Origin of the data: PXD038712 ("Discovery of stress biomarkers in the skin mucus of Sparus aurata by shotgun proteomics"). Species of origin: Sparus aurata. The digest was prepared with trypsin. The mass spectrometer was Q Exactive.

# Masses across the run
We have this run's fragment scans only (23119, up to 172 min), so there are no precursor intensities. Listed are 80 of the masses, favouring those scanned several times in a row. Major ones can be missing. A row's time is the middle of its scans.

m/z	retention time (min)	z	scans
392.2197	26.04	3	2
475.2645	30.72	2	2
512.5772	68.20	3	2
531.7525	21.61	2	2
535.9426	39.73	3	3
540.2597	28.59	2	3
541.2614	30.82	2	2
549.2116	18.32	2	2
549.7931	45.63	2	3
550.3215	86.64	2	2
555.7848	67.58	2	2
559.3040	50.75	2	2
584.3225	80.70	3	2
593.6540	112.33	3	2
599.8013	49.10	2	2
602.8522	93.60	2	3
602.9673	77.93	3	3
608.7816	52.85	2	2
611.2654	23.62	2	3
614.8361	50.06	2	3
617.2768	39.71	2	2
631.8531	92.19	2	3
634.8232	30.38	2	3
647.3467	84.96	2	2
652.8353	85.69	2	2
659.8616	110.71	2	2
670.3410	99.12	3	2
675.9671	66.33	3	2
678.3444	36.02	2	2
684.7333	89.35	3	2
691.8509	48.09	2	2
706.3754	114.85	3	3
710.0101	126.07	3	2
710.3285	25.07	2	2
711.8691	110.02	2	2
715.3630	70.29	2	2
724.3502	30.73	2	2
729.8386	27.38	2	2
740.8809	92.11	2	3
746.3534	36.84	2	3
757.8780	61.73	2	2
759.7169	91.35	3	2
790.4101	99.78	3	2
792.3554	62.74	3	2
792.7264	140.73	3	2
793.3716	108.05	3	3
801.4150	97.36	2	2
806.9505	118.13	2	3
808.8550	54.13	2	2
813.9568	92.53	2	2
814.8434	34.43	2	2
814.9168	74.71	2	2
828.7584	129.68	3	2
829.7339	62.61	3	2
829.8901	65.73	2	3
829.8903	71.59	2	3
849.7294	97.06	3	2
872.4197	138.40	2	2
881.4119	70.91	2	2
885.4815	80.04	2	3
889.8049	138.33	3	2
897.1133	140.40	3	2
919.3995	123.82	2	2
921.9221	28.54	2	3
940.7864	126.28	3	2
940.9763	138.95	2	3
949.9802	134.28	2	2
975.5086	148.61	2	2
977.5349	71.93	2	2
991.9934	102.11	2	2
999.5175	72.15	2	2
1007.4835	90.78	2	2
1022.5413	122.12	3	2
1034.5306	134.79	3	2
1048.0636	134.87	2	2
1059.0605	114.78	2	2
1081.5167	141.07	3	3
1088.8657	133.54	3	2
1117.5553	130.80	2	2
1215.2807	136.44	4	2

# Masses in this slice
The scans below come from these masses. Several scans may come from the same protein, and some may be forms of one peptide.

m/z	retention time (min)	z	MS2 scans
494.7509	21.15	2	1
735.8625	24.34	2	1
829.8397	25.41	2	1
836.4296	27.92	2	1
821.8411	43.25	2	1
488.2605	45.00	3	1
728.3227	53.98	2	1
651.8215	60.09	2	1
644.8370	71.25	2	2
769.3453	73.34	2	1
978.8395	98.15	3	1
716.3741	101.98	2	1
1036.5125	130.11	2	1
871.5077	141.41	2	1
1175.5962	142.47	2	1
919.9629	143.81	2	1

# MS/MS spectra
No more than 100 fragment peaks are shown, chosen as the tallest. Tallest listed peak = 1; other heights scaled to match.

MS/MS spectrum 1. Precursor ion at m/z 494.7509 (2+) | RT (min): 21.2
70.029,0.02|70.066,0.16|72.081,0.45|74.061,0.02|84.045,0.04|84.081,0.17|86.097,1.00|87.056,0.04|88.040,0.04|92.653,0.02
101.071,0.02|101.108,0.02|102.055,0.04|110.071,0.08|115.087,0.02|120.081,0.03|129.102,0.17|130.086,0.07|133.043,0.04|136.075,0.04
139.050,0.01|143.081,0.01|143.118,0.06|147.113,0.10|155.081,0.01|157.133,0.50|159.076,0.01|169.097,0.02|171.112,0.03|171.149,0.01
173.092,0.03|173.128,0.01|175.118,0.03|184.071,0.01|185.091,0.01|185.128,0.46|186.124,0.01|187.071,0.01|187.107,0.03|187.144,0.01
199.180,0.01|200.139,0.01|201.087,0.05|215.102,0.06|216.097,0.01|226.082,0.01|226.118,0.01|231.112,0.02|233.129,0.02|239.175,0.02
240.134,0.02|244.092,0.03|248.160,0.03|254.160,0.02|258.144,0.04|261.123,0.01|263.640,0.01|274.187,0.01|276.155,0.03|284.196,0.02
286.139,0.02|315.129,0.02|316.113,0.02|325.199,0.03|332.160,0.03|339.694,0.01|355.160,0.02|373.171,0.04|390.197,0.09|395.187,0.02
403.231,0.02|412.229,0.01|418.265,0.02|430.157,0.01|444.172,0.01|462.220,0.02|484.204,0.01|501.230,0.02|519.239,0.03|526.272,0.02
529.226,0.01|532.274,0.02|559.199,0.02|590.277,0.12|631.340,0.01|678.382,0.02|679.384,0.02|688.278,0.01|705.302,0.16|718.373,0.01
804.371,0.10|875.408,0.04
Call: LAVDAENEK
Conf.: confident, 99%
Alternative assignments: n/a
Source protein: Envoplakin a (evpla, A0A671YGU6)
Fragment assignments:
147.113,y1
276.155,y2
390.197,y3
519.239,y4
590.277,y5
705.302,y6
804.371,y7
875.408,y8
185.128,b2
284.196,b3
129.102,y1-H2O
130.086,y1-NH3
258.144,y2-H2O
373.171,y3-NH3
501.230,y4-H2O
688.278,y6-NH3
157.133,a2
143.118,AV-CO internal
159.076,DA-CO internal
171.112,AV internal
173.092,AE-CO internal
187.071,DA internal
187.107,VD-CO internal
201.087,AE internal
215.102,VD internal
216.097,EN-CO internal
226.082,EN-H2O internal
244.092,EN internal
286.139,AVD internal
315.129,AEN internal
316.113,DAE internal
430.157,DAEN internal
444.172,AENE internal
72.081,imm V
84.045,imm E-H2O
84.081,imm K-NH3
86.097,imm L/I
87.056,imm N
88.040,imm D
101.108,imm K
102.055,imm E

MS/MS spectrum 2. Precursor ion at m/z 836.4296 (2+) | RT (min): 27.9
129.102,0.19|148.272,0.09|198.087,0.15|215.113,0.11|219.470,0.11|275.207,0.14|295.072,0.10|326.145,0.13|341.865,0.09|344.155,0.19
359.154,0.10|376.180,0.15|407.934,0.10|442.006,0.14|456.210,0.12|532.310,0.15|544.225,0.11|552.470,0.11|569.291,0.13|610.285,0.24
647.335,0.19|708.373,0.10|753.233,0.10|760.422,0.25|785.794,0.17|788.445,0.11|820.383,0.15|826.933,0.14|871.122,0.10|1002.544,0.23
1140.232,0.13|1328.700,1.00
Call: NTQPTQEIIDQEKK
Conf.: fairly confident, 90%
Alternative assignments: n/a
Source protein: Thymosin beta (tmsb1, A0A671W855)
Fragment assignments:
275.207,y2
532.310,y4
647.335,y5
760.422,y6
1002.544,y8
1328.700,y11
344.155,b3
129.102,y1-H2O
198.087,b2-H2O
326.145,b3-H2O
359.154,TQE internal
456.210,PTQE internal
569.291,PTQEI internal

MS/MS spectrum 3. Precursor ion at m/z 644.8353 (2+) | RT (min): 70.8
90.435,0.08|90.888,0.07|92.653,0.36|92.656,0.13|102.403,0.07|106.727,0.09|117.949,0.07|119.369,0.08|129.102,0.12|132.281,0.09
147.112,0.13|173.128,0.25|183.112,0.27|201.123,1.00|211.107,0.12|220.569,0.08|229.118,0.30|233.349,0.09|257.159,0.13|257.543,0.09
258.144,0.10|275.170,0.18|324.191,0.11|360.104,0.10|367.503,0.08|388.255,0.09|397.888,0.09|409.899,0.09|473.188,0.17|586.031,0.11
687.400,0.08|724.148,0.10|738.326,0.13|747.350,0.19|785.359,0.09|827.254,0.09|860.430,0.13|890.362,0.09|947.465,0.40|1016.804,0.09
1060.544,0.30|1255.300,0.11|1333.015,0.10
Call: EVLSLDDEIQK
Conf.: confident, 99%
Alternative assignments: n/a
Source protein: glutamine--fructose-6-phosphate transaminase (isomerizing) (GFPT1, A0A671UJ77)
Fragment assignments:
147.112,y1
275.170,y2
388.255,y3
747.350,y6
860.430,y7
947.465,y8
1060.544,y9
229.118,b2
129.102,y1-H2O
257.159,y2-H2O
258.144,y2-NH3
211.107,b2-H2O
324.191,b3-H2O
201.123,a2
360.104,DDE internal
473.188,LDDE internal

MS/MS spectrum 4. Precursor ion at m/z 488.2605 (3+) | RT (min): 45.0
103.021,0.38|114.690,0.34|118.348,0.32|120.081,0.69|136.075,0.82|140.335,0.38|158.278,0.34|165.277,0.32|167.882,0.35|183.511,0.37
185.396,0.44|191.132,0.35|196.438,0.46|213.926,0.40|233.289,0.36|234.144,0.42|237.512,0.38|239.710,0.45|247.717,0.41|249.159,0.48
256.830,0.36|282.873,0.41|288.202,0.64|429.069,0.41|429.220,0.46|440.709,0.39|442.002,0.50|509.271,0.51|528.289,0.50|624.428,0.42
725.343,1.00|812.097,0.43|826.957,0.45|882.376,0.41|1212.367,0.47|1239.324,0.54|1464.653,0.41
Call: TGNRVPITDAFGSK
Conf.: fairly confident, 90%
Alternative assignments: n/a
Source protein: Envoplakin a (evpla, A0A671YGU6)
Fragment assignments:
234.144,y2
509.271,y5
725.343,y7
429.220,b4
528.289,b5
120.081,imm F

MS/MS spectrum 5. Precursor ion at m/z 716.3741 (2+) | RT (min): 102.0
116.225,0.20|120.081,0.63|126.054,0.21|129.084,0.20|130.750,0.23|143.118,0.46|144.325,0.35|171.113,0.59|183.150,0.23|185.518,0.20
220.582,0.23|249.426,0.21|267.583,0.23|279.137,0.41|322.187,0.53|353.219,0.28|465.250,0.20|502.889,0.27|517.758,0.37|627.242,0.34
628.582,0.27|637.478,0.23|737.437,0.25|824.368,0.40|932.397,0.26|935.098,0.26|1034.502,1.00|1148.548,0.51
Call: AVLNPLC[+57.0215]QVDFR
Conf.: fairly confident, 90%
Alternative assignments: n/a
Source protein: Protein transport protein SEC23 (SEC23B, A0A671TXD4)
Fragment assignments:
322.187,y2
824.368,y6
1034.502,y8
517.758,y8++
1148.548,y9
171.113,b2
143.118,a2
120.081,imm F

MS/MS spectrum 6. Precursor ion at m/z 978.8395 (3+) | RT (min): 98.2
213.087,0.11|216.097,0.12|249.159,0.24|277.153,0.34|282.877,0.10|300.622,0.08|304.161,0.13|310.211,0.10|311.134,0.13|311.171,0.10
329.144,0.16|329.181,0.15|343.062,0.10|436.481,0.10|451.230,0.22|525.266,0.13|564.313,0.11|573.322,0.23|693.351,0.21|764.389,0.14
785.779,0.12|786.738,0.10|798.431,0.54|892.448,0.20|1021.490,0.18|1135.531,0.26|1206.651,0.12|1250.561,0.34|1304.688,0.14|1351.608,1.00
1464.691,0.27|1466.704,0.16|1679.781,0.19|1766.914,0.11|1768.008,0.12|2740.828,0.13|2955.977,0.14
Call: unknown

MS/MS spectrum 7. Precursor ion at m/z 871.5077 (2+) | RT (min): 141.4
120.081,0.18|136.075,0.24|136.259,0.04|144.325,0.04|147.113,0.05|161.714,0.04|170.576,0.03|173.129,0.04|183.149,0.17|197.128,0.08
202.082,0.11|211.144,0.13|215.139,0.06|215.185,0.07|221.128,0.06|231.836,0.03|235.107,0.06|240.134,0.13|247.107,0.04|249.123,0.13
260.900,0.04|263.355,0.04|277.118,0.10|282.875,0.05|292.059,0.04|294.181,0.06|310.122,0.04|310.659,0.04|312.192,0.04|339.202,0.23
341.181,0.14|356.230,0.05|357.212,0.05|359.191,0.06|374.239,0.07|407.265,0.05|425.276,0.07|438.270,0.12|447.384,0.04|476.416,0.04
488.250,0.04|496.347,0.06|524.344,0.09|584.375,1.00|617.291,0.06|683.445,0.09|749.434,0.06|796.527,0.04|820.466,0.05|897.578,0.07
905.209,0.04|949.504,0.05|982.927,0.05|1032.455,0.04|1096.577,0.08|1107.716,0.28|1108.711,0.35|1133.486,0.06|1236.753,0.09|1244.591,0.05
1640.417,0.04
Call: GSLTFEPLTLVPIQVK
Conf.: confident, 99%
Alternative assignments: n/a
Source protein: Xaa-Pro aminopeptidase 1 (XPNPEP1, A0A671WIK1)
Fragment assignments:
147.113,y1
374.239,y3
584.375,y5
683.445,y6
796.527,y7
897.578,y8
1107.716,y10
1236.753,y11
359.191,b4
356.230,y3-H2O
357.212,y3-NH3
240.134,b3-H2O
341.181,b4-H2O
488.250,b5-H2O
617.291,b6-H2O
183.149,PL-CO internal
197.128,VP internal
211.144,PL internal
215.139,LT internal
221.128,TF-CO internal
249.123,TF internal
277.118,FE internal
294.181,PLT-H2O internal
312.192,PLT internal
339.202,PIQ internal
425.276,PLTL internal
438.270,VPIQ internal
524.344,PLTLV internal
120.081,imm F
1108.711,y10 13C

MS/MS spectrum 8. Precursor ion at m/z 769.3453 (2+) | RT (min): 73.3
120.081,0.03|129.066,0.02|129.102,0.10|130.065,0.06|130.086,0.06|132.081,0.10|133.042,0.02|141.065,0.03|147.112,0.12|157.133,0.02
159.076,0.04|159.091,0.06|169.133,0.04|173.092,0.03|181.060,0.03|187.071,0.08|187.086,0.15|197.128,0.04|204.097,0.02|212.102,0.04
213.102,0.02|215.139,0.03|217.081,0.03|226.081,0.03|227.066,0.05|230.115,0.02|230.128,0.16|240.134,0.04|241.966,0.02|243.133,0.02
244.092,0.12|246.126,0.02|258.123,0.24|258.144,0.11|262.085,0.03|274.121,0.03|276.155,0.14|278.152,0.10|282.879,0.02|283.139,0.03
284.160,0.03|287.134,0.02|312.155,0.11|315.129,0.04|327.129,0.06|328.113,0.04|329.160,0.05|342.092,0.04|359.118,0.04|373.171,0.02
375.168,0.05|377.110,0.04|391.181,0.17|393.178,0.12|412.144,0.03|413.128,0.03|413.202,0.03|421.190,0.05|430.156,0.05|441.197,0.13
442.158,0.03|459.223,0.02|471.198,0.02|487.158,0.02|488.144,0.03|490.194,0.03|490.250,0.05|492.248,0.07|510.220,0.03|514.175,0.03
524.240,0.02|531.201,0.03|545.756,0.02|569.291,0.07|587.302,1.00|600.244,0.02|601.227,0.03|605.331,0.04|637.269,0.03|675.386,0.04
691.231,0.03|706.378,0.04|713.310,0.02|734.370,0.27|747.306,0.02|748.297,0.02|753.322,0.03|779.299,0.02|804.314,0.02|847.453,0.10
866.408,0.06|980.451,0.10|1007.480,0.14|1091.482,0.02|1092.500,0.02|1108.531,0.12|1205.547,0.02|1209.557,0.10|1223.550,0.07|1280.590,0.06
Call: ADQDTC[+57.0215]LFPVDEK
Conf.: confident, 99%
Alternative assignments: n/a
Source protein: glutamine--fructose-6-phosphate transaminase (isomerizing) (GFPT1, A0A671UJ77)
Fragment assignments:
147.112,y1
276.155,y2
391.181,y3
490.250,y4
587.302,y5
734.370,y6
847.453,y7
1007.480,y8
1108.531,y9
1223.550,y10
187.071,b2
315.129,b3
430.156,b4
531.201,b5
691.231,b6
804.314,b7
129.102,y1-H2O
130.086,y1-NH3
258.144,y2-H2O
373.171,y3-H2O
569.291,y5-H2O
1205.547,y10-H2O
412.144,b4-H2O
413.128,b4-NH3
514.175,b5-NH3
159.076,a2
287.134,a3
169.133,PV-CO internal
197.128,PV internal
217.081,DT internal
244.092,DQ internal
246.126,C[+57.0215]L-CO internal
262.085,TC[+57.0215] internal
274.121,C[+57.0215]L internal
312.155,PVD internal
359.118,DQD internal
375.168,TC[+57.0215]L internal
377.110,DTC[+57.0215] internal
421.190,C[+57.0215]LF internal
441.197,PVDE internal
459.223,FPVD internal
490.194,DTC[+57.0215]L internal
120.081,imm F
133.042,imm C(cam)
Probable second peptide in the scan: AWATQNC[+57.0215]TLVDMK/2 at m/z 769.36, with b2 258.123, y2 278.152, b3 329.160, y3 393.178, y4 492.248, y5 605.331, y6 706.378, y7 866.408, y8 980.451, y10 1209.557, y11 1280.590

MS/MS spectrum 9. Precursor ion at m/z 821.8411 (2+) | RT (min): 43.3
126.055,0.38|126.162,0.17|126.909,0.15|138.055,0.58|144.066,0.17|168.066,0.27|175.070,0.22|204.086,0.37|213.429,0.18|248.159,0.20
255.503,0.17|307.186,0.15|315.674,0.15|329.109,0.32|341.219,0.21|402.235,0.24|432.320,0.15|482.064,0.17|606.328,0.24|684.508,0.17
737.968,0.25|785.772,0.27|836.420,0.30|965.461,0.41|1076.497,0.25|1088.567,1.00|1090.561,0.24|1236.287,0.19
Call: DSSGSDEETENLMTK
Conf.: fairly confident, 90%
Alternative assignments: n/a
Source protein: GCN1 activator of EIF2AK4 (GCN1, A0A671VNW3)
Fragment assignments:
248.159,y2
606.328,y5
836.420,y7
965.461,y8
1076.497,y9-H2O
329.109,b4-H2O
175.070,a2

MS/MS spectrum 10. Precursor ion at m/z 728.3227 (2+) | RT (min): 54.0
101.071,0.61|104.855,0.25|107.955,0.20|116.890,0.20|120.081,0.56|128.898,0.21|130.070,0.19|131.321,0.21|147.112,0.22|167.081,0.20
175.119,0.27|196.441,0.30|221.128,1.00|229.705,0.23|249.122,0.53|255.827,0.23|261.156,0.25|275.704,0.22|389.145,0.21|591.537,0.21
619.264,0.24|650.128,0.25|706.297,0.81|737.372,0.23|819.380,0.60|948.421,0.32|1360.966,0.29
Call: TFQMEISDENNK
Conf.: confident, 99%
Alternative assignments: n/a
Source protein: Envoplakin a (evpla, A0A671YGU6)
Fragment assignments:
147.112,y1
261.156,y2
619.264,y5
706.297,y6
819.380,y7
948.421,y8
249.122,b2
221.128,a2
389.145,QME internal
101.071,imm Q
120.081,imm F

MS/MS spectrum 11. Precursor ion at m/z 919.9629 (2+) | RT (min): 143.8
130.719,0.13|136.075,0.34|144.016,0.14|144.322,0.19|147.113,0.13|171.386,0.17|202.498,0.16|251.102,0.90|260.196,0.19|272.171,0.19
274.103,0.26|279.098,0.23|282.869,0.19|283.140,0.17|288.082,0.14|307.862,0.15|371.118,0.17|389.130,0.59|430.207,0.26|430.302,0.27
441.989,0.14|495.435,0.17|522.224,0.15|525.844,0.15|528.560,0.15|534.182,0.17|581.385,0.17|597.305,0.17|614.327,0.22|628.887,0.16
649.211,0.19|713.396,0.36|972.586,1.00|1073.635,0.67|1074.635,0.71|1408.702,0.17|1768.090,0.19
Call: DYTGDDVTPANFLAVLK
Conf.: fairly confident, 90%
Alternative assignments: n/a
Source protein: Legumain (LGMN, A0A671XDK9)
Fragment assignments:
147.113,y1
260.196,y2
430.302,y4
972.586,y9
1073.635,y10
279.098,b2
534.182,b5-H2O
649.211,b6-H2O
251.102,a2
274.103,TGD internal
283.140,PAN internal
288.082,GDD internal
389.130,TGDD internal
430.207,PANF internal
614.327,PANFLA internal
136.075,imm Y
1074.635,y10 13C

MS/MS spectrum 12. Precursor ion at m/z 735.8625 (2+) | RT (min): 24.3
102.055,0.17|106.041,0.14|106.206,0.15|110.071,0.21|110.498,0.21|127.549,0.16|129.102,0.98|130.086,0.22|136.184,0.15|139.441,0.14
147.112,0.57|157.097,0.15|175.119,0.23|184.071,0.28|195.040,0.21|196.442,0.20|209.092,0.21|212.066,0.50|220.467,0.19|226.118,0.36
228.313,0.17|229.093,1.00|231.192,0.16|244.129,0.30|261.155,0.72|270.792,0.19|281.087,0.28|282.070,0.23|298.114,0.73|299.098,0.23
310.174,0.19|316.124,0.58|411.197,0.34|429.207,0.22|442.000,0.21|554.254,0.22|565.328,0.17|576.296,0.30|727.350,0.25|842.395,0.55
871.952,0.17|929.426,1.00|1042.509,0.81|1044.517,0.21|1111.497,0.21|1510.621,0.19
Call: NNSLLSHESEVNK
Conf.: confident, 99%
Alternative assignments: n/a
Source protein: Envoplakin a (evpla, A0A671YGU6)
Fragment assignments:
147.112,y1
261.155,y2
576.296,y5
842.395,y7
929.426,y8
1042.509,y9
229.093,b2
316.124,b3
429.207,b4
1111.497,b10
129.102,y1-H2O
130.086,y1-NH3
244.129,y2-NH3
212.066,b2-NH3
298.114,b3-H2O
299.098,b3-NH3
411.197,b4-H2O
727.350,precursor-NH3++
102.055,imm E
110.071,imm H

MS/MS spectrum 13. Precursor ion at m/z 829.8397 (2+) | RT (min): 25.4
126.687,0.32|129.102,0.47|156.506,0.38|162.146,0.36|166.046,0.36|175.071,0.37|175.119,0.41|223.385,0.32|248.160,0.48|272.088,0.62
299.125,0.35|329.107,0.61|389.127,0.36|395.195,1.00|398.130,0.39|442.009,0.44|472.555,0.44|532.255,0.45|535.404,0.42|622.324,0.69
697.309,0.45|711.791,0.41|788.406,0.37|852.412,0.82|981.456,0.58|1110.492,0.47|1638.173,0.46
Compared with scan 9, the neutral mass is about 16.00 Da heavier. The peaks in common include scan 9's y2. Shifted by that mass: that scan's y5 to 622.324, y7 to 852.412, y8 to 981.456.
Call: DSSGSDEETENLM[+15.9949]TK
Conf.: fairly confident, 90%
Alternative assignments: n/a
Source protein: GCN1 activator of EIF2AK4 (GCN1, A0A671VNW3)
Fragment assignments:
248.160,y2
395.195,y3
622.324,y5
852.412,y7
981.456,y8
1110.492,y9
129.102,y1-H2O
272.088,b3-H2O
329.107,b4-H2O
175.071,a2
389.127,GSDE internal

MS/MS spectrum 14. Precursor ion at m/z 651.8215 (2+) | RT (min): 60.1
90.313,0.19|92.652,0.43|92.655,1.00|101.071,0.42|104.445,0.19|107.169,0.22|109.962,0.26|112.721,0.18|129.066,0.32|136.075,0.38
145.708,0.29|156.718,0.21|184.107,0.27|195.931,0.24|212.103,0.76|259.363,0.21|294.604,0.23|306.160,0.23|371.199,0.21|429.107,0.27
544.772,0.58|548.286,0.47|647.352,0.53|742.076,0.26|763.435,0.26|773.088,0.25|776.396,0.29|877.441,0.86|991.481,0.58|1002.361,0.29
Call: VDPNTEVEIMR
Conf.: confident, 99%
Alternative assignments: n/a
Source protein: Envoplakin a (evpla, A0A671YGU6)
Fragment assignments:
306.160,y2
548.286,y4
647.352,y5
776.396,y6
877.441,y7
991.481,y8
544.772,y9++

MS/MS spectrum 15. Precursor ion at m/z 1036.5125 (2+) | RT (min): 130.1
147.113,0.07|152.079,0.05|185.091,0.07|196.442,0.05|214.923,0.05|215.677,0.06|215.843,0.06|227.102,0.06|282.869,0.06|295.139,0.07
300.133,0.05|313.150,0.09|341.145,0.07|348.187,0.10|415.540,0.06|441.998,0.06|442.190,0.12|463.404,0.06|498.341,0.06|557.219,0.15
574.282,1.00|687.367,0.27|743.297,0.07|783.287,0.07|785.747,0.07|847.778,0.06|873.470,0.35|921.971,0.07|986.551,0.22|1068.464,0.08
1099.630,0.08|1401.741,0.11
Call: ETPSQEDWLISVLPENSK
Conf.: fairly confident, 90%
Alternative assignments: n/a
Source protein: Xaa-Pro aminopeptidase 1 (XPNPEP1, A0A671WIK1)
Fragment assignments:
147.113,y1
348.187,y3
574.282,y5
687.367,y6
873.470,y8
986.551,y9
1099.630,y10
1068.464,b9-H2O
185.091,PS internal
227.102,PE internal
295.139,PSQ-H2O internal
313.150,PSQ internal
341.145,PEN internal
442.190,PSQE internal
557.219,PSQED internal
743.297,PSQEDW internal

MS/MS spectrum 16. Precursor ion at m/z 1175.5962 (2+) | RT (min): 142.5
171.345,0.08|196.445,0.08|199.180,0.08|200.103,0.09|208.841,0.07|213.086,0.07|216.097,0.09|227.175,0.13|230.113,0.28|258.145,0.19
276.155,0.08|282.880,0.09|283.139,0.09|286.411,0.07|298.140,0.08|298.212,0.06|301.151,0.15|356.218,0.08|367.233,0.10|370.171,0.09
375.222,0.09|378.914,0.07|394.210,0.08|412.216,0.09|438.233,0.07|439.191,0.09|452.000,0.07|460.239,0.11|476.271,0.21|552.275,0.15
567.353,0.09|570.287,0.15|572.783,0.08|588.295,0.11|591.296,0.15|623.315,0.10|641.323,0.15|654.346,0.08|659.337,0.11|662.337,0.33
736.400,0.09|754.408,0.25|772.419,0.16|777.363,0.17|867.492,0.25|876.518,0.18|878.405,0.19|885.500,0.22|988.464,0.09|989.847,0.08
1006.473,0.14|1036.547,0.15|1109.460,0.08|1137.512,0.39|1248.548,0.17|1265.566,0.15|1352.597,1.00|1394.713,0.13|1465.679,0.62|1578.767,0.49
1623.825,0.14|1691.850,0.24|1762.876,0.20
Call: TQASSLALLISQMQTDADTVEK
Conf.: confident, 99%
Alternative assignments: n/a
Source protein: Envoplakin a (evpla, A0A671YGU6)
Fragment assignments:
276.155,y2
375.222,y3
476.271,y4
591.296,y5
662.337,y6
777.363,y7
878.405,y8
1006.473,y9
1137.512,y10
1265.566,y11
1352.597,y12
1465.679,y13
1578.767,y14
1691.850,y15
1762.876,y16
230.113,b2
301.151,b3
588.295,b6
659.337,b7
772.419,b8
885.500,b9
258.145,y2-H2O
988.464,y9-H2O
1248.548,y11-NH3
213.086,b2-NH3
283.139,b3-H2O
370.171,b4-H2O
570.287,b6-H2O
641.323,b7-H2O
754.408,b8-H2O
867.492,b9-H2O
199.180,LL-CO internal
200.103,QA internal
216.097,SQ internal
227.175,LL internal
298.212,LAL internal

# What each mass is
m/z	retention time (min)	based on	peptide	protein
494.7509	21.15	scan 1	LAVDAENEK	evpla
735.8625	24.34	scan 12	NNSLLSHESEVNK	evpla
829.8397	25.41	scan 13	DSSGSDEETENLM[+15.9949]TK	GCN1
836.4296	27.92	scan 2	NTQPTQEIIDQEKK	tmsb1
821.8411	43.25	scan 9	DSSGSDEETENLMTK	GCN1
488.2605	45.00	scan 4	TGNRVPITDAFGSK	evpla
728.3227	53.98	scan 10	TFQMEISDENNK	evpla
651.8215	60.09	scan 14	VDPNTEVEIMR	evpla
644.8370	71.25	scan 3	EVLSLDDEIQK	GFPT1
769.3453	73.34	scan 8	ADQDTC[+57.0215]LFPVDEK	GFPT1
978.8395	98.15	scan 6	unlabelled	-
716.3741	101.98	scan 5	AVLNPLC[+57.0215]QVDFR	SEC23B
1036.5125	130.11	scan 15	ETPSQEDWLISVLPENSK	XPNPEP1
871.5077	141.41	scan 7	GSLTFEPLTLVPIQVK	XPNPEP1
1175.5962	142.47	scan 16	TQASSLALLISQMQTDADTVEK	evpla
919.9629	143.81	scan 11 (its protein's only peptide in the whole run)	DYTGDDVTPANFLAVLK	LGMN (rests on one peptide)

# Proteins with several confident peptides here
- Scans 1, 4, 10, 12, 14 and 16: 6 peptides of Envoplakin a (evpla, A0A671YGU6). These scans cover residues 19-40, 49-57, 260-272, 1067-1078, 1175-1185 and 1908-1921 of its 1991 residues.
- Scans 3 and 8: 2 peptides of glutamine--fructose-6-phosphate transaminase (isomerizing) (GFPT1, A0A671UJ77). These scans cover residues 242-254 and 520-530 of its 682 residues.
- Scans 7 and 15: 2 peptides of Xaa-Pro aminopeptidase 1 (XPNPEP1, A0A671WIK1). These scans cover residues 196-213 and 652-667 of its 717 residues.